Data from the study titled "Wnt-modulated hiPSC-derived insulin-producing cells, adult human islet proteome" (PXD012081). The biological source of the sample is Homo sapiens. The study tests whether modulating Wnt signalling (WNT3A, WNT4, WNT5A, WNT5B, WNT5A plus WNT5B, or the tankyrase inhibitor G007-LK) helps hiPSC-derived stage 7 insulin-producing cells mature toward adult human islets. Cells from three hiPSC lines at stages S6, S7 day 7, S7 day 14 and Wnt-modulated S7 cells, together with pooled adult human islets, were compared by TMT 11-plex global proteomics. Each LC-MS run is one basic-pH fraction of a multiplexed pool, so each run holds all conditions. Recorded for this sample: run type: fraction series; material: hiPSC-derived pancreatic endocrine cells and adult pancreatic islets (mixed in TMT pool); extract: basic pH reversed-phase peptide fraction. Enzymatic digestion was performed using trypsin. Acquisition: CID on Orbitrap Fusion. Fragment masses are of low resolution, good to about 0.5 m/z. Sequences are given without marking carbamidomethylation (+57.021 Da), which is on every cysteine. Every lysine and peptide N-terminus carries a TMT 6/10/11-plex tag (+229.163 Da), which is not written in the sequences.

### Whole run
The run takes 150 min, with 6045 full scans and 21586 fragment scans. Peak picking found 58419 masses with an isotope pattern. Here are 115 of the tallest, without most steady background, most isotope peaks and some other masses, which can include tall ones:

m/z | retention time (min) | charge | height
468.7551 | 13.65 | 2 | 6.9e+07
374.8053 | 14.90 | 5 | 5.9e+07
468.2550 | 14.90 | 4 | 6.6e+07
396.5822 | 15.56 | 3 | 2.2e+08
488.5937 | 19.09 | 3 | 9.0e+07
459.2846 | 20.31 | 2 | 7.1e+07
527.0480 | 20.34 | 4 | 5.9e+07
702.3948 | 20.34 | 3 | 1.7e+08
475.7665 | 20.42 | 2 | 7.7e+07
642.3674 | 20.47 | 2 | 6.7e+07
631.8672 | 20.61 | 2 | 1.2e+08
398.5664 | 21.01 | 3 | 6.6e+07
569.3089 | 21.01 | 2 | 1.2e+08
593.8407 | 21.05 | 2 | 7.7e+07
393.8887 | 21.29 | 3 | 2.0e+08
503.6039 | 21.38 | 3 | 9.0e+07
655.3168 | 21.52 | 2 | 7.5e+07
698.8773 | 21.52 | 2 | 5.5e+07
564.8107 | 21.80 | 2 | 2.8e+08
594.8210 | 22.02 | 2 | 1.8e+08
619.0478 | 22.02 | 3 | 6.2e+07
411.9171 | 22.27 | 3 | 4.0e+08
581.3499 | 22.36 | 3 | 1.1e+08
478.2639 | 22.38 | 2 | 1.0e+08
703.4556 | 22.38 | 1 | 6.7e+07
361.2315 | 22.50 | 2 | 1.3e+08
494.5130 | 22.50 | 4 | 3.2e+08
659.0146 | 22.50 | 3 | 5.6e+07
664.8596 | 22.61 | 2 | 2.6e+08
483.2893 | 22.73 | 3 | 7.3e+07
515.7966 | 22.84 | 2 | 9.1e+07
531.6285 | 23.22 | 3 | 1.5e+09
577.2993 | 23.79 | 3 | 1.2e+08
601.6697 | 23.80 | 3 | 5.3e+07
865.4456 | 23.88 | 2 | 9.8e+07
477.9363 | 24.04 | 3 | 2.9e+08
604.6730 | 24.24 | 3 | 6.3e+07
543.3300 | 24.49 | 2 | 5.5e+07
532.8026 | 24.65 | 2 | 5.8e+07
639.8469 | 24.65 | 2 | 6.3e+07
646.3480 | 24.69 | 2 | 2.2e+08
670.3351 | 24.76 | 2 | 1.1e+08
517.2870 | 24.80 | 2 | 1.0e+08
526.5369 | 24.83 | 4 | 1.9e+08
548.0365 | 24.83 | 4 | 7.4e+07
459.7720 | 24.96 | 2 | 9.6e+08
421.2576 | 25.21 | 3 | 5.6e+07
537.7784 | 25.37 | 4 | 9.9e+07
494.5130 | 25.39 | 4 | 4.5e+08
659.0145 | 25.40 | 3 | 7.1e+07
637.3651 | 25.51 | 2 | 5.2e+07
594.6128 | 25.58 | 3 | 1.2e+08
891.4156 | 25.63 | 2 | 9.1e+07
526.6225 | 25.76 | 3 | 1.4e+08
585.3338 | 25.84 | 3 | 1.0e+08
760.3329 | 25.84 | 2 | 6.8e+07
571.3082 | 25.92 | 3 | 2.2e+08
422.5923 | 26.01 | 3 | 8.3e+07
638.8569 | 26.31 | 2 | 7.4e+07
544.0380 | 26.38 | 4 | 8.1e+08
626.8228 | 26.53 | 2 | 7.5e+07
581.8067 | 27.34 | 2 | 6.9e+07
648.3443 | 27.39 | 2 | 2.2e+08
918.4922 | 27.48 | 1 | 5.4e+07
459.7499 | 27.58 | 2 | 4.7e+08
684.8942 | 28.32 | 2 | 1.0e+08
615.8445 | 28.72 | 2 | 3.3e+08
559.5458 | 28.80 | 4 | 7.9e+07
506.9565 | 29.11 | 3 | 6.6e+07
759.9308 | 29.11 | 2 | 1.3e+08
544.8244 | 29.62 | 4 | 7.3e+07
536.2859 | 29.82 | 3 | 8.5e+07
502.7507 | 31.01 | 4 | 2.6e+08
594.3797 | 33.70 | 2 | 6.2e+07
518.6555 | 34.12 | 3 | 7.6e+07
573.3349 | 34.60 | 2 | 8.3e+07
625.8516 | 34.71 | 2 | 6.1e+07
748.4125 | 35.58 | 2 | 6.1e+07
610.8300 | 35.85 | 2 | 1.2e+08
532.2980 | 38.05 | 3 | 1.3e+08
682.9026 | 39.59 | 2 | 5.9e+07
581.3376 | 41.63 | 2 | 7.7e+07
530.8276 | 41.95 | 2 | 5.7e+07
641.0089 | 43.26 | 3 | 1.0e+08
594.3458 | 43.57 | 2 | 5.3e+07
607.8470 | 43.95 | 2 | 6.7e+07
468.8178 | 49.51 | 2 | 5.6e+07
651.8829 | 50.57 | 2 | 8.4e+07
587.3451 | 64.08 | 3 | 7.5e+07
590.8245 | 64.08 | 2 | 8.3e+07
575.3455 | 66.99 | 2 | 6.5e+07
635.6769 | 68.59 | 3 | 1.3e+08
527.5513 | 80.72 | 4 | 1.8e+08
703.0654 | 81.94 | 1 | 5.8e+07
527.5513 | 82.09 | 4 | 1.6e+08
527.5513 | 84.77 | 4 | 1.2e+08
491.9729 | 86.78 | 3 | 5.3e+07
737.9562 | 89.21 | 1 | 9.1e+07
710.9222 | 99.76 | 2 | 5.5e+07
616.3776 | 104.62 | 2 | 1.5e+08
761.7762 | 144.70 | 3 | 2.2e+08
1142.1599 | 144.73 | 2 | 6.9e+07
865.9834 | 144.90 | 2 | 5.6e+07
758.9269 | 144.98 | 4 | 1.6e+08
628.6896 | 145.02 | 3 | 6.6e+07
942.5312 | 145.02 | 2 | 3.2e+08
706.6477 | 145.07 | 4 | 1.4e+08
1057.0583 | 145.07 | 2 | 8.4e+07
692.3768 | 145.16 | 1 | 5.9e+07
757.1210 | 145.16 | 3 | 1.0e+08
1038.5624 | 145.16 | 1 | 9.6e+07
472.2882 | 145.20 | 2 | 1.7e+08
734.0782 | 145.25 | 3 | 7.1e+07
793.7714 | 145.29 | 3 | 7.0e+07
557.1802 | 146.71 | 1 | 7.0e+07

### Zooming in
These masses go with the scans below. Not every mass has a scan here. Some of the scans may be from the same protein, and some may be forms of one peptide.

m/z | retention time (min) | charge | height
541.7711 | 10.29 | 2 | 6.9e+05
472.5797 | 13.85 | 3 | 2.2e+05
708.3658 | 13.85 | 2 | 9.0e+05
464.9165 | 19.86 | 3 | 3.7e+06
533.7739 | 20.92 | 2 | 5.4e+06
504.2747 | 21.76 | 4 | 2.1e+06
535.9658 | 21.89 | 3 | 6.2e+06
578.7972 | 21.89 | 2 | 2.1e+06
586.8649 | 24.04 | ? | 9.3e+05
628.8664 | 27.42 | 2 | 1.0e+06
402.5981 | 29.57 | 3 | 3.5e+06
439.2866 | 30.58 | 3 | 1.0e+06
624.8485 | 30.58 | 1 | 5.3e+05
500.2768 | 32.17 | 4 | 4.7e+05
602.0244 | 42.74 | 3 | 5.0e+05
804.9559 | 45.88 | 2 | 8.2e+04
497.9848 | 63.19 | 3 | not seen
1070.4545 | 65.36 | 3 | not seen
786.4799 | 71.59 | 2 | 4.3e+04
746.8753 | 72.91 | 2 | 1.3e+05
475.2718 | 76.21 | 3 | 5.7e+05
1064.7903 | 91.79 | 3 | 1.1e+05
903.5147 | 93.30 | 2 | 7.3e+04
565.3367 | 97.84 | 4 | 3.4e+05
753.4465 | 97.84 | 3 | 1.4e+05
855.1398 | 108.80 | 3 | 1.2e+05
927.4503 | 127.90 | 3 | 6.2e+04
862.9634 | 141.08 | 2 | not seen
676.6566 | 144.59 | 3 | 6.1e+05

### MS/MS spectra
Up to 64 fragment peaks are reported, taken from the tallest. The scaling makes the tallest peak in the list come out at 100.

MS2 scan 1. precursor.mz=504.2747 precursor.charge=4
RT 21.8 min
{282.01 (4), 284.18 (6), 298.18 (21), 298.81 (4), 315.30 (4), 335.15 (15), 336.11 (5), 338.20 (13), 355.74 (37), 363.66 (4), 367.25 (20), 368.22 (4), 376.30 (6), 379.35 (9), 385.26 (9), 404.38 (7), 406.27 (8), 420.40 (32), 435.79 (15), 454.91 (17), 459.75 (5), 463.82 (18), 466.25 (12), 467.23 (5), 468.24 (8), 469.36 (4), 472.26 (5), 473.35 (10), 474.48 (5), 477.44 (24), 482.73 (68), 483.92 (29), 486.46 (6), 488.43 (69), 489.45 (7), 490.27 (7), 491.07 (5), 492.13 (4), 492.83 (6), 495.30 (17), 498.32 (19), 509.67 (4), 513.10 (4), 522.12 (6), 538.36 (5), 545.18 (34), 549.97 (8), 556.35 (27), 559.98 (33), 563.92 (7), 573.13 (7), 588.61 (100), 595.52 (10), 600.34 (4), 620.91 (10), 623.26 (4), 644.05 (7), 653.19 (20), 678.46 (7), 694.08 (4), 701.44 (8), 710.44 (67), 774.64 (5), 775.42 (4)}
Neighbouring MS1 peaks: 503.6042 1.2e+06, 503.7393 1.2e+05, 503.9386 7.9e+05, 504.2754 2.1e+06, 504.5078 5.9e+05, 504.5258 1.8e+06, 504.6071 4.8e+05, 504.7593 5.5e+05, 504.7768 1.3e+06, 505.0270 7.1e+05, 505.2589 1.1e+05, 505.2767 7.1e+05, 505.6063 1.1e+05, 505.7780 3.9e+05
Fragment annotation:
m/z 376.30: y1
m/z 473.35: y2
m/z 379.35: y4^2
m/z 545.18: y7^2
m/z 588.61: y8^2
m/z 653.19: y9^2
m/z 367.25: b1
m/z 466.25: b2
m/z 595.52: b3
m/z 298.18: b3^2
m/z 355.74: b4^2
m/z 420.40: b5^2
m/z 463.82: b6^2
m/z 454.91: b6-H2O^2
m/z 435.79: y9^3 or y5^2
m/z 710.44: b4 or y10^2
m/z 368.22: b1 isotope
m/z 467.23: b2 isotope
Matches:
- HVEDESAM[Oxidation]LQRPK [very high]
Source protein: Protein arginine N-methyltransferase 9 (PRMT9, Q6P2P2)

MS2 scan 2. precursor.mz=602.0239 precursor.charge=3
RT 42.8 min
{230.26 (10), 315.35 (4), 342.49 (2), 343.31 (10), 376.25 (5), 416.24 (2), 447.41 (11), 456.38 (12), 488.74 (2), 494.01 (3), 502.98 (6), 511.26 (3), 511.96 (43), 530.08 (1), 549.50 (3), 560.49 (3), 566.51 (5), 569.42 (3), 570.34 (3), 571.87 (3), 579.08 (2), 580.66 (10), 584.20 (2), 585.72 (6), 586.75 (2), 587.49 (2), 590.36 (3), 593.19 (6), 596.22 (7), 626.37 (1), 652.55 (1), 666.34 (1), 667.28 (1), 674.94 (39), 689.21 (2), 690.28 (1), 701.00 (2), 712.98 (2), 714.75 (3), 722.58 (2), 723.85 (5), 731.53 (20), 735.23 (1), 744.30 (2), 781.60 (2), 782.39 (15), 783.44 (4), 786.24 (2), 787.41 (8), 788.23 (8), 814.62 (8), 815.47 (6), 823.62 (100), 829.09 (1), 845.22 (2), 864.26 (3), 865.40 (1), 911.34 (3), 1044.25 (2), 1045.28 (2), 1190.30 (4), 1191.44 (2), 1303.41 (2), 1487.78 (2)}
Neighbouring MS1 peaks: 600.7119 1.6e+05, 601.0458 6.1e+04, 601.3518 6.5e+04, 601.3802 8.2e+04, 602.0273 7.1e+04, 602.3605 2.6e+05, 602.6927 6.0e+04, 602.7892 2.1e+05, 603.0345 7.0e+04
Fragment annotation:
m/z 376.25: y1
m/z 511.96: y4^2
m/z 569.42: y5^2
m/z 674.94: y7^2
m/z 731.53: y8^2
m/z 343.31: b1
m/z 782.39: b5
m/z 911.34: b6
m/z 502.98: y4-H2O^2
m/z 560.49: y5-H2O^2
m/z 315.35: a1
m/z 447.41: y3^2 or b6-H2O^2
m/z 456.38: b2 or b6^2
m/z 596.22: precursor-H2O^3
m/z 783.44: b5 isotope
Matches:
- ILPNDECKK [very high]
Source protein: Kallikrein-1 (KLK1, P06870)

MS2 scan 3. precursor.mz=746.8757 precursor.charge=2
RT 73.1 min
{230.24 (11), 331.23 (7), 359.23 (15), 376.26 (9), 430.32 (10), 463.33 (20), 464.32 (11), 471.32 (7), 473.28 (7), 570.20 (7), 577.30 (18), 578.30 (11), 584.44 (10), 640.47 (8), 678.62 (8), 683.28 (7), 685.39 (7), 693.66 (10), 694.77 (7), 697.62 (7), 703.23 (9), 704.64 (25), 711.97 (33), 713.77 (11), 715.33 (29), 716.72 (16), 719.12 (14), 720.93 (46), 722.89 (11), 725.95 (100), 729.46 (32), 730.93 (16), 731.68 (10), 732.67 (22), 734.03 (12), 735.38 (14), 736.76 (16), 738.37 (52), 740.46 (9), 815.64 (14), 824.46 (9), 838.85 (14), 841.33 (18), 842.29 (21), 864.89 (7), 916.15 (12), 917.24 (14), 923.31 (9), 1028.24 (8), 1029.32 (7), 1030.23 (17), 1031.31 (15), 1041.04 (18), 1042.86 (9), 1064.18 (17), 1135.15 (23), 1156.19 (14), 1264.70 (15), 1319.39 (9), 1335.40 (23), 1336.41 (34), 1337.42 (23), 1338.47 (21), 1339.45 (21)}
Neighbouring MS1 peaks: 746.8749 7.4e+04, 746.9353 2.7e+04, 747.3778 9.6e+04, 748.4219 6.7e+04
Fragment annotation:
m/z 359.23: b1
m/z 430.32: b2
m/z 577.30: b3
m/z 740.46: b4
m/z 841.33: b5
m/z 735.38: y5-H2O
m/z 331.23: a1
Matches:
- EAFYTWQYR [high]
Source protein: WD repeat-containing protein 35 (WDR35, Q9P2L0)

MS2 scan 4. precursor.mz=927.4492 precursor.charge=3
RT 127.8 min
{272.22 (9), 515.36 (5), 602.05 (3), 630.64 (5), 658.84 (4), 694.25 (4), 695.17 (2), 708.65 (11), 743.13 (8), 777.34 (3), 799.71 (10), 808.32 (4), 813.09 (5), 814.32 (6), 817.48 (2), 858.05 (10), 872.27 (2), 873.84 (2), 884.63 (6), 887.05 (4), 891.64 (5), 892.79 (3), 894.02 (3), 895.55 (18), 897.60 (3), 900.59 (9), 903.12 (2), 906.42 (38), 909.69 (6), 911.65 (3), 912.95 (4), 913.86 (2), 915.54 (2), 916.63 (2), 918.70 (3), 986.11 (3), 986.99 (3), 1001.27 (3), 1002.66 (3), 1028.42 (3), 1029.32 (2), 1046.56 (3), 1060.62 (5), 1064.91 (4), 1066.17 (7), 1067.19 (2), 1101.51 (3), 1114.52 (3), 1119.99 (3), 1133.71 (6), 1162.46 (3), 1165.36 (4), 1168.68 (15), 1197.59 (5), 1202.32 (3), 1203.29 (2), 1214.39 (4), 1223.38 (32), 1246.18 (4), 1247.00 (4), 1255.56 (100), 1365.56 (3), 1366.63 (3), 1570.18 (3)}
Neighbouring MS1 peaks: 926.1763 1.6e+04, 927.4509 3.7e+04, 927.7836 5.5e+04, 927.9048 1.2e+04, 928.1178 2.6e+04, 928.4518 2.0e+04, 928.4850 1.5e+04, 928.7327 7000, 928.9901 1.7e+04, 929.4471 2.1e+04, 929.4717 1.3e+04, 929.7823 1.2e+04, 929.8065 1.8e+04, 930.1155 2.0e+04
Fragment annotation:
m/z 272.22: y2
m/z 1365.56: y11
m/z 1002.66: y17^2
m/z 777.34: b5
m/z 658.84: b10^2
m/z 708.65: b11^2
m/z 858.05: b14^2
m/z 1197.59: b19^2
m/z 1255.56: b20^2
m/z 799.71: b13-H2O^2
m/z 1366.63: y11 isotope
Matches:
- IGDYVQCHGGVSLVEQM[Oxidation]FQDPR [very high]
Source protein: Histidine--tRNA ligase, mitochondrial (HARS2, P49590)

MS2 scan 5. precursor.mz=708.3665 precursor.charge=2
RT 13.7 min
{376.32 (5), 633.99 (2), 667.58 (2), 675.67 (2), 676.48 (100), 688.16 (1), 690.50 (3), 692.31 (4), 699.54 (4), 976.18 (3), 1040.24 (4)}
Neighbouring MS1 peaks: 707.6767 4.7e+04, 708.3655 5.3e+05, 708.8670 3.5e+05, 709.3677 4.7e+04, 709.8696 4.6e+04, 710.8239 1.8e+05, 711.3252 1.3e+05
Fragment annotation:
m/z 376.32: y1
Matches:
- EQM[Oxidation]YQDK [high]
Source protein: Sin3 histone deacetylase corepressor complex component SDS3 (SUDS3, Q9H7L9)

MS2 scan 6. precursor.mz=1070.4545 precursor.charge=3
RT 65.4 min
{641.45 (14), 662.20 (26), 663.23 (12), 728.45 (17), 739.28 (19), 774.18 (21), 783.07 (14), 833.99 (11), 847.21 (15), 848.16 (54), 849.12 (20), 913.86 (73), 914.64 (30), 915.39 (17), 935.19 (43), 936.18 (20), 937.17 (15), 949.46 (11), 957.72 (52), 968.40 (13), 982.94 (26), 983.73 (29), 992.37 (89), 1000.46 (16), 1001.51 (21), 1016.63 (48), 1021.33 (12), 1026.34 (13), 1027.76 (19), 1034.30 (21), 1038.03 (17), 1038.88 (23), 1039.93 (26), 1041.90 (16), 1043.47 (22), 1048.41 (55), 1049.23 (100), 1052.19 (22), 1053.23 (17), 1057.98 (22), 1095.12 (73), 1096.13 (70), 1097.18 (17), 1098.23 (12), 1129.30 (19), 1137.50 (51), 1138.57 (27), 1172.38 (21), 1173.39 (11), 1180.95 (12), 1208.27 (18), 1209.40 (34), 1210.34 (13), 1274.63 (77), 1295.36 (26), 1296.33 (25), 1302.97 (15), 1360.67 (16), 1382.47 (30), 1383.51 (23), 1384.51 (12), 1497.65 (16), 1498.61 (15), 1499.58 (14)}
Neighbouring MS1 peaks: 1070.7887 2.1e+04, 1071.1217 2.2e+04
Fragment annotation:
m/z 662.20: y6
m/z 848.16: y8
m/z 935.19: y9
m/z 1095.12: y10
m/z 1208.27: y11
m/z 1295.36: y12
m/z 1382.47: y13
m/z 1000.46: b6
m/z 1129.30: b7
m/z 913.86: b13^2
m/z 957.72: b14^2
m/z 1137.50: b17^2
m/z 1180.95: b18^2
m/z 1209.40: b19^2
m/z 1048.41: b16-H2O^2
m/z 739.28: b4 or b10^2
m/z 663.23: y6 isotope
m/z 849.12: y8 isotope
m/z 936.18: y9 isotope
m/z 1296.33: y12 isotope
m/z 1383.51: y13 isotope
Matches:
- HCLVNM[Oxidation]ETSCSFDSSICSGEGDDSLR selected as M+1 [high]
Source protein: Wings apart-like protein homolog (WAPL, Q7Z5K2)

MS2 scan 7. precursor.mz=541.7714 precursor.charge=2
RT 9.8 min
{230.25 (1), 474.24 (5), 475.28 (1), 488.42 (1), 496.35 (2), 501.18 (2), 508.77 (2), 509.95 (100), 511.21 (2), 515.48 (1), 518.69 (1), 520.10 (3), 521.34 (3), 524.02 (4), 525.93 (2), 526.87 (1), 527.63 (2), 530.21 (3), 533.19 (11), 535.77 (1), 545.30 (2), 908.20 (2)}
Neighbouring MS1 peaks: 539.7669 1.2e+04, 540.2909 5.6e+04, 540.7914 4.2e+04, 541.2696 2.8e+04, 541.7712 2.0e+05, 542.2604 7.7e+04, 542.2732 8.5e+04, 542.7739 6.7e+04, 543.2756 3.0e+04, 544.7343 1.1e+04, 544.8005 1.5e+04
Fragment annotation:
m/z 520.10: y4-H2O
m/z 521.34: y4-NH3
Matches:
- LSDM[Oxidation]SER [high]
Source protein: Collagen alpha-1(XXVI) chain (COL26A1, Q96A83)

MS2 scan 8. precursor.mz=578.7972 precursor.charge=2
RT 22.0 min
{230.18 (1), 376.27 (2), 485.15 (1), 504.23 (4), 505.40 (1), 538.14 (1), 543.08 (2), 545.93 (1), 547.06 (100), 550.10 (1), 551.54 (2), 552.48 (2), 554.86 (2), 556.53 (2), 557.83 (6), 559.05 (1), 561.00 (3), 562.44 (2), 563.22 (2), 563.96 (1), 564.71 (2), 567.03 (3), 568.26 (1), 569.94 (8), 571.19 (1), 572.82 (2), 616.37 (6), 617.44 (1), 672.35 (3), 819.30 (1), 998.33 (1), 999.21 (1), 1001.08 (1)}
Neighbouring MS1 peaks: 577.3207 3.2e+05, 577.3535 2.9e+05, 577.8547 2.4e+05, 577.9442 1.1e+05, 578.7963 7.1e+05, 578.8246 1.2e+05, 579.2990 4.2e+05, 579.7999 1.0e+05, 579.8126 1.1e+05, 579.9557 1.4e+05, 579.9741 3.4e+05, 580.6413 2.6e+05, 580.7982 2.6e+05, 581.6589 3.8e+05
Fragment annotation:
m/z 543.08: b3
m/z 672.35: b4
m/z 569.94: precursor-H2O^2
Matches:
- EALEM[Oxidation]YR [high]
Source protein: Diacylglycerol kinase zeta (DGKZ, Q13574)

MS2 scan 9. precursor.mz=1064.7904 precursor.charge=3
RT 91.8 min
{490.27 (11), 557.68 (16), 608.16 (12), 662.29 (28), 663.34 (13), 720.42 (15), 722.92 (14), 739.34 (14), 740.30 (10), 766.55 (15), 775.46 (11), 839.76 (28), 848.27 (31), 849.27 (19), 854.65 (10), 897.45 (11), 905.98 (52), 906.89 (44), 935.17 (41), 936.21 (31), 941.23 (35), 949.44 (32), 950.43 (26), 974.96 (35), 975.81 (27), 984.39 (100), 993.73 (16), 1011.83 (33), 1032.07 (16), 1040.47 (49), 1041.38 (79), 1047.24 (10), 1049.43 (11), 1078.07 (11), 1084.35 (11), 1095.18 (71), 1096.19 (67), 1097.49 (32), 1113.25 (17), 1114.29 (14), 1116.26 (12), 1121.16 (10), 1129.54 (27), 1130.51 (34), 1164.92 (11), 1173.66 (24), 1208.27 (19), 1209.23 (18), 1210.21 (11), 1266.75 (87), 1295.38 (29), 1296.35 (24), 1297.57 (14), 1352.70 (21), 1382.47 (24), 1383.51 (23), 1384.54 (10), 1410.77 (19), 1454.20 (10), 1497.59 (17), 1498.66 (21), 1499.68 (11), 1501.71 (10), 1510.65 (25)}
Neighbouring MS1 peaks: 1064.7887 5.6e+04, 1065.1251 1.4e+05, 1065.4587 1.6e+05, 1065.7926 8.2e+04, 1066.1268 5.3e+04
Fragment annotation:
m/z 490.27: y4
m/z 662.29: y6
m/z 848.27: y8
m/z 935.17: y9
m/z 1095.18: y10
m/z 1208.27: y11
m/z 1295.38: y12
m/z 1382.47: y13
m/z 1497.59: y14
m/z 1040.47: y19^2
m/z 739.34: b4
m/z 984.39: b6
m/z 1113.25: b7
m/z 905.98: b13^2
m/z 949.44: b14^2
m/z 1049.43: b16^2
m/z 1129.54: b17^2
m/z 663.34: y6 isotope
m/z 849.27: y8 isotope
m/z 936.21: y9 isotope
m/z 1114.29: b7 isotope
m/z 1209.23: y11 isotope
m/z 1296.35: y12 isotope
m/z 1383.51: y13 isotope
Matches:
- HCLVNMETSCSFDSSICSGEGDDSLR [very high]
Source protein: Wings apart-like protein homolog (WAPL, Q7Z5K2)

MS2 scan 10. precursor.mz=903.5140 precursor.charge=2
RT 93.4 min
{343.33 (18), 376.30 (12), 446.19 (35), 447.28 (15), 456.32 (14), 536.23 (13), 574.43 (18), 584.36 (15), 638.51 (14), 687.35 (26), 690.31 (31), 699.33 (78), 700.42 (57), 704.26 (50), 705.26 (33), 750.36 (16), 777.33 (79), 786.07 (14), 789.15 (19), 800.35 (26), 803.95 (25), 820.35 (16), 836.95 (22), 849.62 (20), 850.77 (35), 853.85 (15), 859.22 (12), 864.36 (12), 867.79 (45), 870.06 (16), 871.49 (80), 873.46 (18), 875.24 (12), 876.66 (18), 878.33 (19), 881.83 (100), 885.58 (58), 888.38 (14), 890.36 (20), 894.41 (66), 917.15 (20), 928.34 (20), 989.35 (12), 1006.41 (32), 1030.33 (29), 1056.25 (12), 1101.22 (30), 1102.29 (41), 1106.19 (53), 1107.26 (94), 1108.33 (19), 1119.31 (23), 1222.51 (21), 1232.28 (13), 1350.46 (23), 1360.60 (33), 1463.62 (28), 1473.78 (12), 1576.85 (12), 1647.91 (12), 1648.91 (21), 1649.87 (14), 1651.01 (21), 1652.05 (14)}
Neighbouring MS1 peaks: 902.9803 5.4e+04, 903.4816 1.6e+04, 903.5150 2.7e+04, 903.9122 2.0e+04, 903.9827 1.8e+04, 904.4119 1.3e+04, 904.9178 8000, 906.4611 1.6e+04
Fragment annotation:
m/z 376.30: y1
m/z 536.23: y2
m/z 750.36: y4
m/z 878.33: y5
m/z 1006.41: y6
m/z 1119.31: y7
m/z 1360.60: y9
m/z 446.19: b2
m/z 574.43: b3
m/z 687.35: b4
m/z 800.35: b5
m/z 928.34: b6
m/z 989.35: y6-NH3
m/z 894.41: precursor-H2O^2
Matches:
- TDQLLQQTICK [very high]
Source protein: ATP-binding cassette sub-family C member 10 (ABCC10, Q5T3U5)

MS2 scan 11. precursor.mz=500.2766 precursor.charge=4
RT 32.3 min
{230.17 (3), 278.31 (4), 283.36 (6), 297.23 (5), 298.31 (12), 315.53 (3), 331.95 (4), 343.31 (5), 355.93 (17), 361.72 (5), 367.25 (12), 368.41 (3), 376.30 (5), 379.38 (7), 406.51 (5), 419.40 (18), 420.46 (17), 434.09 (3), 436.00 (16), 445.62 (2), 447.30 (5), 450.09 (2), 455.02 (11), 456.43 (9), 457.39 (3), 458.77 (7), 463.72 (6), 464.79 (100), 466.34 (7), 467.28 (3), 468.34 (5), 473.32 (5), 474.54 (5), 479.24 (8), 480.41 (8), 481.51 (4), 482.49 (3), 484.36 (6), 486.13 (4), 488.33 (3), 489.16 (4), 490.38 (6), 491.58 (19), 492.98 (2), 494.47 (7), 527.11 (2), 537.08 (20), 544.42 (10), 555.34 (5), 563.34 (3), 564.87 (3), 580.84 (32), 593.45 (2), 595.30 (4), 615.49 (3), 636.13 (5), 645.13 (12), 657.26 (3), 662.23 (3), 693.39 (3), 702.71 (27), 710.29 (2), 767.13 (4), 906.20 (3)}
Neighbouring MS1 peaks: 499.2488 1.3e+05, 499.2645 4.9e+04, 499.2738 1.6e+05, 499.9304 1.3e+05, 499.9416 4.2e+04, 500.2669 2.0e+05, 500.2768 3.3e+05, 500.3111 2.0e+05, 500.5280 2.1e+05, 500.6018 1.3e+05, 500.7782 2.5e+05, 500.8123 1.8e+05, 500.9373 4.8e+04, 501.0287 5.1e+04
Compared with scan 1, the neutral mass is about 15.99 Da lighter. The peaks in common include that scan's b1, b2, b3, b3^2, b4^2, y1 and y2. Shifted by that mass, divided by the ion's charge: scan 1's y7^2 to 537.08, y8^2 to 580.84, y9^2 to 645.13.
Fragment annotation:
m/z 376.30: y1
m/z 473.32: y2
m/z 436.00: y5^2
m/z 537.08: y7^2
m/z 580.84: y8^2
m/z 645.13: y9^2
m/z 702.71: y10^2
m/z 367.25: b1
m/z 466.34: b2
m/z 595.30: b3
m/z 298.31: b3^2
m/z 710.29: b4
m/z 355.93: b4^2
m/z 456.43: y2-NH3
m/z 368.41: b1 isotope
m/z 457.39: y2-NH3 isotope
m/z 467.28: b2 isotope
Matches:
- HVEDESAMLQRPK [very high]
Source protein: Protein arginine N-methyltransferase 9 (PRMT9, Q6P2P2)

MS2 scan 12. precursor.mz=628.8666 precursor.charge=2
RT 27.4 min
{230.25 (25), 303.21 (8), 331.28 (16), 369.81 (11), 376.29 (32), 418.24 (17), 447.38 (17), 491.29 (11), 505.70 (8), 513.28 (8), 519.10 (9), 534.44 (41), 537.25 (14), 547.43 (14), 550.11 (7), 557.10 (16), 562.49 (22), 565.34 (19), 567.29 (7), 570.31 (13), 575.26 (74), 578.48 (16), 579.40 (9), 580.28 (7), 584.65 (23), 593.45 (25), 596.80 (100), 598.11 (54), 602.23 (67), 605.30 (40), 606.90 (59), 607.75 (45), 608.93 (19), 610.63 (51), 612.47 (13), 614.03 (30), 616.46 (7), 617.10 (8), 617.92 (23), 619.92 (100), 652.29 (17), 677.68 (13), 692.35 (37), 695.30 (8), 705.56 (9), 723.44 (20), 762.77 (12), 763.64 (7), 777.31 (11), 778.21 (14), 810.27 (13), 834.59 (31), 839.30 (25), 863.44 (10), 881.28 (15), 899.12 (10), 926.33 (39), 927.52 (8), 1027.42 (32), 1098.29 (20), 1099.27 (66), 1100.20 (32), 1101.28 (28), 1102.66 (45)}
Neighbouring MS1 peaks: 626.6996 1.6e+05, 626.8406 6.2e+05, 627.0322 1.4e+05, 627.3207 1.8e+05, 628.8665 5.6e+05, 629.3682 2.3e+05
Fragment annotation:
m/z 376.29: y1
m/z 447.38: y2
m/z 534.44: y3
m/z 605.30: y4
m/z 692.35: y5
m/z 839.30: y6
m/z 926.33: y7
m/z 331.28: b1
m/z 418.24: b2
m/z 565.34: b3
m/z 652.29: b4
m/z 723.44: b5
m/z 810.27: b6
m/z 881.28: b7
m/z 547.43: b3-H2O
m/z 863.44: b7-H2O
m/z 537.25: a3
m/z 695.30: a5
m/z 619.92: precursor-H2O^2
m/z 927.52: y7 isotope
Matches:
- TSFSASAK [very high]
Source protein: Netrin receptor DCC (DCC, P43146)

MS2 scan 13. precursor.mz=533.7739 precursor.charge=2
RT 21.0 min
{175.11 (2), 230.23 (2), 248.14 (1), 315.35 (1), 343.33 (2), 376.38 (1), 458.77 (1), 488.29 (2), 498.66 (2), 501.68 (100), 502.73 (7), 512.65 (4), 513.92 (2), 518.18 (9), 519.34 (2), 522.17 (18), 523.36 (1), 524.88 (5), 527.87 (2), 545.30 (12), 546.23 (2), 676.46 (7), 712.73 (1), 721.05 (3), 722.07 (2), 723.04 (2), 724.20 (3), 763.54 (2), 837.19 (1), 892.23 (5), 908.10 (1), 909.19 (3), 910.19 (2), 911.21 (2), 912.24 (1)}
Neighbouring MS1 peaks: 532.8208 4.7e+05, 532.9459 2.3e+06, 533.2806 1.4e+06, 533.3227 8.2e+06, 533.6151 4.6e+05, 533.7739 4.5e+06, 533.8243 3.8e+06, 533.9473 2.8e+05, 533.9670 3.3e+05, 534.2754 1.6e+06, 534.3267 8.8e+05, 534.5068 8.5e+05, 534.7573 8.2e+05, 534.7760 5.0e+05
Fragment annotation:
m/z 522.17: y4
m/z 724.20: y6
m/z 343.33: b1
m/z 545.30: b3
m/z 676.46: b4
m/z 763.54: b5
m/z 892.23: b6
m/z 524.88: precursor-H2O^2
m/z 523.36: y4 isotope
m/z 546.23: b3 isotope
Matches:
- LSDMSER [very high]
Source protein: Collagen alpha-1(XXVI) chain (COL26A1, Q96A83)

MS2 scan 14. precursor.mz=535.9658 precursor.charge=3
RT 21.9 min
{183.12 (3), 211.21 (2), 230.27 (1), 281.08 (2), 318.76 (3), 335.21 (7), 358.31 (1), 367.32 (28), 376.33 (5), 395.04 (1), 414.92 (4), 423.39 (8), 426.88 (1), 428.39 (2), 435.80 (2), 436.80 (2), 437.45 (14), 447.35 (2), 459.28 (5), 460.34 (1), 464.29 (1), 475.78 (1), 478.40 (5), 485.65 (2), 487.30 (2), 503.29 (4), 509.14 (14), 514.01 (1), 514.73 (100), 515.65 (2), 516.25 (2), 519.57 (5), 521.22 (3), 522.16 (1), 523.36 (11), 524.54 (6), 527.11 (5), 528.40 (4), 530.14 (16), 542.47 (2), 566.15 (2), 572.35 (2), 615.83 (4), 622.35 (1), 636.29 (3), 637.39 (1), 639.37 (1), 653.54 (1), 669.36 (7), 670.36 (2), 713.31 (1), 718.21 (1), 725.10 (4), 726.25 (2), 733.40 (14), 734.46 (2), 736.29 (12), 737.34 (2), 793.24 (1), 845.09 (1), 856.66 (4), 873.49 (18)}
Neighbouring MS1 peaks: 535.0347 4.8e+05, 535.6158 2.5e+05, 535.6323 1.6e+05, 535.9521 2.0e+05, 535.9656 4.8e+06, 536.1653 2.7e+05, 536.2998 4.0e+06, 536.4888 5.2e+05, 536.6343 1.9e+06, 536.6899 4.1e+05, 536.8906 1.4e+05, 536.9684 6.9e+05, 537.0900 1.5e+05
Fragment annotation:
m/z 376.33: y1
m/z 523.36: y2
m/z 636.29: y3
m/z 318.76: y3^2
m/z 733.40: y4
m/z 367.32: y4^2
m/z 435.80: y5^2
m/z 736.29: b5
m/z 873.49: b6
m/z 437.45: b6^2
m/z 615.83: b9^2
m/z 530.14: precursor-H2O^3
m/z 637.39: y3 isotope
m/z 734.46: y4 isotope
m/z 737.34: b5 isotope
Matches:
- AYASNHPIM[Oxidation]K [very high]
Source protein: Carboxypeptidase D (CPD, O75976)

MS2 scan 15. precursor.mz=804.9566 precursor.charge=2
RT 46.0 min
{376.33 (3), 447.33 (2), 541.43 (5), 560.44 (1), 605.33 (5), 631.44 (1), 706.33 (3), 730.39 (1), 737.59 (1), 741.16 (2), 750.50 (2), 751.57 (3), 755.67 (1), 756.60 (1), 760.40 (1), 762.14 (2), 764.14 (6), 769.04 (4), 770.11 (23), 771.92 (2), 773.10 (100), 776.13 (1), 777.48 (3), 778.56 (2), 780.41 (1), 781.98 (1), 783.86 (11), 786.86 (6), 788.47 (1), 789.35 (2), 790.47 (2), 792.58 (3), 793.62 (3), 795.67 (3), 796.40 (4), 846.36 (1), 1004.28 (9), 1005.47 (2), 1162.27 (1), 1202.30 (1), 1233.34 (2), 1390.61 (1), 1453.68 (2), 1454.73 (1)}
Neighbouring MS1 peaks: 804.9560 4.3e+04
Fragment annotation:
m/z 376.33: y1
m/z 447.33: y2
m/z 560.44: y3
m/z 631.44: y4
m/z 605.33: b3
Matches:
- LM[Oxidation]DGTSQALAK [high]
Source protein: Wings apart-like protein homolog (WAPL, Q7Z5K2)

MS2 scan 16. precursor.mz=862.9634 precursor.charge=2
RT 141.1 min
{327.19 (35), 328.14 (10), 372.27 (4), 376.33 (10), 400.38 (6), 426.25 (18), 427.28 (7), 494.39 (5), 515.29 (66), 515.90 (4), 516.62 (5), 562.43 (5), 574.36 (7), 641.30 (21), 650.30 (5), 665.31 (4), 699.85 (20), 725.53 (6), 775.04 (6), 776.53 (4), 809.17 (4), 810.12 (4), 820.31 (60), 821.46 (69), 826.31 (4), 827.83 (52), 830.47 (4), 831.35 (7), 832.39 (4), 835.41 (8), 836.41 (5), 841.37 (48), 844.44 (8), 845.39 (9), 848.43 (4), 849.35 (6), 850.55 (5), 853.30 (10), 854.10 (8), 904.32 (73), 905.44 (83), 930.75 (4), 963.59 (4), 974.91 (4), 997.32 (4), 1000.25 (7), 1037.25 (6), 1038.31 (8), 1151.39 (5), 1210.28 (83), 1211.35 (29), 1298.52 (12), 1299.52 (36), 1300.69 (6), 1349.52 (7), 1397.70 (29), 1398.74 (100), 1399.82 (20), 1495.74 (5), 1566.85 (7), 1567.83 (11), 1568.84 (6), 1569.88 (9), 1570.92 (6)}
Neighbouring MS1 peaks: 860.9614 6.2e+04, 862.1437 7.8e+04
Fragment annotation:
m/z 376.33: y1
m/z 665.31: y3
m/z 853.30: y5
m/z 1210.28: y8
m/z 400.38: b2
m/z 515.29: b3
m/z 725.53: b5
m/z 1349.52: b10
m/z 835.41: y5-H2O
m/z 372.27: a2
m/z 844.44: a6
m/z 1211.35: y8 isotope
Matches:
- GLDPLFGMCEK [high]
Source protein: Integrator complex subunit 4 (INTS4, Q96HW7)

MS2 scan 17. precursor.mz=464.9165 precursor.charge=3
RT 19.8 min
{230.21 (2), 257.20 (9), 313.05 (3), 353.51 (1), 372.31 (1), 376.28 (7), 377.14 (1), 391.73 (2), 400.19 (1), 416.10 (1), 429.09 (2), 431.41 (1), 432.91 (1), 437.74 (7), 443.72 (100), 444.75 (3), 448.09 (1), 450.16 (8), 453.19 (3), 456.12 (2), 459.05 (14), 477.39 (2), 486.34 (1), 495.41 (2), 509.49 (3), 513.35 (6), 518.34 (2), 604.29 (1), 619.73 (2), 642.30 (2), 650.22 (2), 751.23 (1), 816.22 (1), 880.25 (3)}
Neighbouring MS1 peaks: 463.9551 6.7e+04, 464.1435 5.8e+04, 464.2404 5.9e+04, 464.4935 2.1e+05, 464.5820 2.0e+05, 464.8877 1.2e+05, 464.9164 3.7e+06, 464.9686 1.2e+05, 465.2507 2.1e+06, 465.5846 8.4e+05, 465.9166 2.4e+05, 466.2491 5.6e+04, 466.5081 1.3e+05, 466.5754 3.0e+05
Fragment annotation:
m/z 513.35: y2
m/z 257.20: y2^2
m/z 642.30: y3
m/z 880.25: b5
m/z 509.49: b6^2
m/z 459.05: precursor-H2O^3
Matches:
- SM[Oxidation]WTEHK [very high]
Source protein: Pre-mRNA-processing factor 40 homolog A (PRPF40A, O75400)

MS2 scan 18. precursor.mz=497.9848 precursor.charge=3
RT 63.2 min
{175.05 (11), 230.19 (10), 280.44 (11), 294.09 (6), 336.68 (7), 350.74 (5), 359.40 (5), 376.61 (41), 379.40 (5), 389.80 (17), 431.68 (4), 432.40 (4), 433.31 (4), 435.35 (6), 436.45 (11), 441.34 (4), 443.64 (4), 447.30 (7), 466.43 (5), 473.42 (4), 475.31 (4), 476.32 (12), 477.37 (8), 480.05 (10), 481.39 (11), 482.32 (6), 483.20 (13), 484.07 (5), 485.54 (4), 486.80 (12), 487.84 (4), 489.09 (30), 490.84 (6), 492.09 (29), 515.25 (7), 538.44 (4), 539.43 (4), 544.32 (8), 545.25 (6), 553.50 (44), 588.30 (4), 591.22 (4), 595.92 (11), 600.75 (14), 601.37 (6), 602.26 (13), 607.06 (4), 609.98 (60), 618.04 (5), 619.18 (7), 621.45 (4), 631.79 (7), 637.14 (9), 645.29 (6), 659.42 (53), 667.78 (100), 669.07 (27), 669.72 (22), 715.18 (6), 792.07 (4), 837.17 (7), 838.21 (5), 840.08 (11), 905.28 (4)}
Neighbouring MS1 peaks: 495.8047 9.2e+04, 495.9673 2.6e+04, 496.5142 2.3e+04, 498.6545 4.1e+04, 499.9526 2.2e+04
Fragment annotation:
m/z 175.05: y1
m/z 621.45: y5
m/z 436.45: b4^2
m/z 553.50: b6^2
m/z 609.98: b7^2
m/z 659.42: b8^2
m/z 544.32: b6-H2O^2
m/z 492.09: precursor-H2O^3
Matches:
- KIGNFSIVR [high]
Source protein: Rho guanine nucleotide exchange factor 18 (ARHGEF18, Q6ZSZ5)

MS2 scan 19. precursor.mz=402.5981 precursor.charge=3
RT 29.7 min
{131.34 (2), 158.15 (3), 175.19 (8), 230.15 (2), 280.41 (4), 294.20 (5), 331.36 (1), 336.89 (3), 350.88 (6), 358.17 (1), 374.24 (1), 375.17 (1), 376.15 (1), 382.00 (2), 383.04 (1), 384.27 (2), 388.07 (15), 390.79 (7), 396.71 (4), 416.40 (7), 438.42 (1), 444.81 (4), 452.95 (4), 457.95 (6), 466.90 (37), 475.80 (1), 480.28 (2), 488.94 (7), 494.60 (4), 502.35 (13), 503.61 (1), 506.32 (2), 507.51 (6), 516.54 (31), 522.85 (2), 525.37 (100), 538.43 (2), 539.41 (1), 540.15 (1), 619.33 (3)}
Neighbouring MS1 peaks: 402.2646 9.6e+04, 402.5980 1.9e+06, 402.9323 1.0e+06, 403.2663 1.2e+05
Fragment annotation: none
Matches: unidentified

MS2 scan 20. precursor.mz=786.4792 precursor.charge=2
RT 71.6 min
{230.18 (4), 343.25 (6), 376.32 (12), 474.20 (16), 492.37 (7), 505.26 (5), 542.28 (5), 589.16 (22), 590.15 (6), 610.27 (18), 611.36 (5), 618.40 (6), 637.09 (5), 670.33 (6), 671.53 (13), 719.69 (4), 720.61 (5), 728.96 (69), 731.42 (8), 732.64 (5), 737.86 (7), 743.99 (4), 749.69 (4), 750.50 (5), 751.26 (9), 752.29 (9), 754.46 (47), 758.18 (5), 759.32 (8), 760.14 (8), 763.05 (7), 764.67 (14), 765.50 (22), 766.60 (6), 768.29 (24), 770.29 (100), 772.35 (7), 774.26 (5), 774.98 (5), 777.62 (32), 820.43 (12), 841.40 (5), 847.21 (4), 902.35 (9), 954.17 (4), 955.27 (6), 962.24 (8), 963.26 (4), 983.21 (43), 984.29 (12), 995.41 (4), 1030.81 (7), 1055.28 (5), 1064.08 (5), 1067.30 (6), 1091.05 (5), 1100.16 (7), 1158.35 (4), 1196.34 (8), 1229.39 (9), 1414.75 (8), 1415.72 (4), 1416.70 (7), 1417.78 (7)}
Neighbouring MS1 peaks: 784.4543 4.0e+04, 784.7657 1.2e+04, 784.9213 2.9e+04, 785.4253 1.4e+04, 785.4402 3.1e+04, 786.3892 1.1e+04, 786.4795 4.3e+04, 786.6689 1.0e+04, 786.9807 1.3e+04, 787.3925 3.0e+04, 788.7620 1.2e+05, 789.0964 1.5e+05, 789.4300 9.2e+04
Fragment annotation:
m/z 376.32: y1
m/z 505.26: y2
m/z 618.40: y3
m/z 731.42: y4
m/z 902.35: y6
m/z 1229.39: y9
m/z 343.25: b1
m/z 542.28: b3
m/z 670.33: b4
m/z 841.40: b6
m/z 1067.30: b8
m/z 1196.34: b9
m/z 777.62: precursor-H2O^2
Matches:
- LAQQGNLLEK [high]
Source protein: AP-4 complex subunit epsilon-1 (AP4E1, Q9UPM8)

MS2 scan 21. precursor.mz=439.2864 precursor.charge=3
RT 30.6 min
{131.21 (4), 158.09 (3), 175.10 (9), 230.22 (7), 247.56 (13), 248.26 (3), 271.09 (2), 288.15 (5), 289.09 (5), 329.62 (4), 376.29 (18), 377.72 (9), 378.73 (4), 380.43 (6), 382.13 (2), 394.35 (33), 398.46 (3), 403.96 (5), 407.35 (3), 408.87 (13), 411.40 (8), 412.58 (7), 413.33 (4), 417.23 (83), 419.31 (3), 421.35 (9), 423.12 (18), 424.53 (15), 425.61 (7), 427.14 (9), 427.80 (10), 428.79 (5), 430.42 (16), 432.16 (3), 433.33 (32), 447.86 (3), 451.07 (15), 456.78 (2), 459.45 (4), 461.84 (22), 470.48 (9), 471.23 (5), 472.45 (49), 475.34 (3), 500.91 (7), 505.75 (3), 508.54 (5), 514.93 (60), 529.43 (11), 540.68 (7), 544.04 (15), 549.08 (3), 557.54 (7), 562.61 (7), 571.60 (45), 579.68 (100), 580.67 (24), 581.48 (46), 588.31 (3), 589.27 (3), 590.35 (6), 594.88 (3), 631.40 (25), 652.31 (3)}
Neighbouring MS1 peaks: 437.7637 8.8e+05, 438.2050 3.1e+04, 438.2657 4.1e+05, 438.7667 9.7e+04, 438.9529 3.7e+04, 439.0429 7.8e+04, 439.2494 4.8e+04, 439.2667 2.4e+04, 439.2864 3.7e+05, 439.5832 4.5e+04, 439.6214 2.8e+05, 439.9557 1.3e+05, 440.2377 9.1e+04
Fragment annotation:
m/z 175.10: y1
m/z 288.15: y2
m/z 529.43: y4
m/z 394.35: b3^2
m/z 451.07: b4^2
m/z 514.93: b5^2
m/z 571.60: b6^2
m/z 433.33: precursor-H2O^3
Matches:
- AKEIQLR [high]
Source protein: Fibronectin type-III domain-containing protein 3A (FNDC3A, Q9Y2H6)

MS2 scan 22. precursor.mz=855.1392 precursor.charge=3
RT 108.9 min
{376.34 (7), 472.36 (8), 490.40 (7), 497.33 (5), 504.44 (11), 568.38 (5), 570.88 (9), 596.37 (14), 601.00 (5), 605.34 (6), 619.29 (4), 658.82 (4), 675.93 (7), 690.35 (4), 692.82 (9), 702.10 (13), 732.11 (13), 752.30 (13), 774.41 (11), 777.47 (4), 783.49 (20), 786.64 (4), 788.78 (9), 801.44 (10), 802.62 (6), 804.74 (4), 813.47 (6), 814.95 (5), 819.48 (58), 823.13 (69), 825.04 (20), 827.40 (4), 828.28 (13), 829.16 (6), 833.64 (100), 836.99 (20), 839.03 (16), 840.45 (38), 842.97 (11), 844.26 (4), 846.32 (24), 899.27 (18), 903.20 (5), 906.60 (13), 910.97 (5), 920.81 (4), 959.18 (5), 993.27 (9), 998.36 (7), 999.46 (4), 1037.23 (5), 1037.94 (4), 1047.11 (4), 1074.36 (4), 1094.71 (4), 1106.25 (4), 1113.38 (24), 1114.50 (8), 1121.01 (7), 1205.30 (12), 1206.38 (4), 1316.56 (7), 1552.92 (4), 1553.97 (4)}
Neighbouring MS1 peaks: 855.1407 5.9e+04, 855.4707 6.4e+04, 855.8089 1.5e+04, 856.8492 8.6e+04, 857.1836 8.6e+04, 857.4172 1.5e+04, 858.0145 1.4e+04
Fragment annotation:
m/z 605.34: y3
m/z 752.30: y4
m/z 899.27: y5
m/z 998.36: y6
m/z 828.28: b3
m/z 702.10: b8^2
m/z 783.49: b9^2
m/z 906.60: b11^2
m/z 1094.71: b14^2
m/z 692.82: b8-H2O^2
m/z 774.41: b9-H2O^2
m/z 829.16: b3 isotope
m/z 999.46: y6 isotope
Matches:
- KIQDEQTTYVFFDNK [very high]
Source protein: Junctional adhesion molecule C (JAM3, Q9BX67)

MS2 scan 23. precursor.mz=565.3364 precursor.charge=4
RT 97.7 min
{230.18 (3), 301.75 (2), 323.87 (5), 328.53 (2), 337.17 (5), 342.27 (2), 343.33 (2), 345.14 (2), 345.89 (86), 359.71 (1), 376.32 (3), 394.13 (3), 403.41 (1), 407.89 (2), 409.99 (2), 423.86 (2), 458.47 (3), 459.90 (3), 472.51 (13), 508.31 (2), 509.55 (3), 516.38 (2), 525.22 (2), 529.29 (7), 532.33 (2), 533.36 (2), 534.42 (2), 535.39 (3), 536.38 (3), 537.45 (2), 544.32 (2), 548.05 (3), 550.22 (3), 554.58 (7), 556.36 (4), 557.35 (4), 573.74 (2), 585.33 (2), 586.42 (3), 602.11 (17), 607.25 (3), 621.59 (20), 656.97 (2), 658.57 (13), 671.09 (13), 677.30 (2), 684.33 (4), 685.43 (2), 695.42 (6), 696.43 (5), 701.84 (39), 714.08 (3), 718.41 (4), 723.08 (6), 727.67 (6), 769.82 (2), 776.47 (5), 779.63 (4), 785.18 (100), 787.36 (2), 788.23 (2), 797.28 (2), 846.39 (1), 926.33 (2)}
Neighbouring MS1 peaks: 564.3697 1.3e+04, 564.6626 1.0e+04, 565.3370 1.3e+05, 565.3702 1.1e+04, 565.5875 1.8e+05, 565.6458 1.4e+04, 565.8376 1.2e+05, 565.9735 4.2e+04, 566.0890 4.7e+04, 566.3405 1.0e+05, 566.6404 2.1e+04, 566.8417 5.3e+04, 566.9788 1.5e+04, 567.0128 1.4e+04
Fragment annotation:
m/z 345.89: y4^2
m/z 602.11: y9^2
m/z 658.57: y10^2
m/z 723.08: y11^2
m/z 779.63: y12^2
m/z 472.51: b6^2
m/z 621.59: b9^2
m/z 671.09: b10^2
m/z 727.67: b11^2
m/z 785.18: b12^2
m/z 585.33: b3-NH3
Matches:
- SREVLELGQVLDTGKR [very high]
Source protein: Protein canopy homolog 4 (CNPY4, Q8N129)

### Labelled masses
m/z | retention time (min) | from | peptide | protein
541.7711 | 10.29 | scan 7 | LSDM[Oxidation]SER | COL26A1
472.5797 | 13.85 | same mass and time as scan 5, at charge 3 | EQM[Oxidation]YQDK | SUDS3
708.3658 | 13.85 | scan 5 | EQM[Oxidation]YQDK | SUDS3
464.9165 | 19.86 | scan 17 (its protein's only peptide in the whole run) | SM[Oxidation]WTEHK | PRPF40A (rests on one peptide)
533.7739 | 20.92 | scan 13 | LSDMSER | COL26A1
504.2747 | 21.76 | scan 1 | HVEDESAM[Oxidation]LQRPK | PRMT9
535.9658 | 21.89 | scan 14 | AYASNHPIM[Oxidation]K | CPD
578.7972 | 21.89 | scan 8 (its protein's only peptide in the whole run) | EALEM[Oxidation]YR | DGKZ (rests on one peptide)
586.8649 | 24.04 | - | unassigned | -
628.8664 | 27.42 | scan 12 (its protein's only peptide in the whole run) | TSFSASAK | DCC (rests on one peptide)
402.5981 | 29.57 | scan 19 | unassigned | -
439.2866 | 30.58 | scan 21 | AKEIQLR | FNDC3A
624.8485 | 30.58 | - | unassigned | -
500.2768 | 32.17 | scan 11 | HVEDESAMLQRPK | PRMT9
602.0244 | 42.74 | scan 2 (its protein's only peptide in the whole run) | ILPNDECKK | KLK1 (rests on one peptide)
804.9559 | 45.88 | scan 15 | LM[Oxidation]DGTSQALAK | WAPL
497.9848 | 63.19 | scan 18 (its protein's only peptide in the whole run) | KIGNFSIVR | ARHGEF18 (rests on one peptide)
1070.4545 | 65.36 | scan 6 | HCLVNM[Oxidation]ETSCSFDSSICSGEGDDSLR selected as M+1 | WAPL
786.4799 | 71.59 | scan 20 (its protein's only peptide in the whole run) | LAQQGNLLEK | AP4E1 (rests on one peptide)
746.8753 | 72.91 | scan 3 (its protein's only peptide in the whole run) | EAFYTWQYR | WDR35 (rests on one peptide)
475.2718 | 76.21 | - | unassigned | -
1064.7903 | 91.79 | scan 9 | HCLVNMETSCSFDSSICSGEGDDSLR | WAPL
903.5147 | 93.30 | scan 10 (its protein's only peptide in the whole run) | TDQLLQQTICK | ABCC10 (rests on one peptide)
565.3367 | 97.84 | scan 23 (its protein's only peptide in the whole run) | SREVLELGQVLDTGKR | CNPY4 (rests on one peptide)
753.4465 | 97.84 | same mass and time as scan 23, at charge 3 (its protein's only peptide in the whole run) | SREVLELGQVLDTGKR | CNPY4 (rests on one peptide)
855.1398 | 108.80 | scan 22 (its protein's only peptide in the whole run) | KIQDEQTTYVFFDNK | JAM3 (rests on one peptide)
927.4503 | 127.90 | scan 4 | IGDYVQCHGGVSLVEQM[Oxidation]FQDPR | HARS2
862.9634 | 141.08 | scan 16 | GLDPLFGMCEK | INTS4
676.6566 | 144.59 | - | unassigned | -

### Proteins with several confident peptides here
- Scans 6, 9 and 15: 2 peptides of Wings apart-like protein homolog (WAPL, Q7Z5K2). These scans cover residues 314-324 and 1000-1025 of its 1190 residues.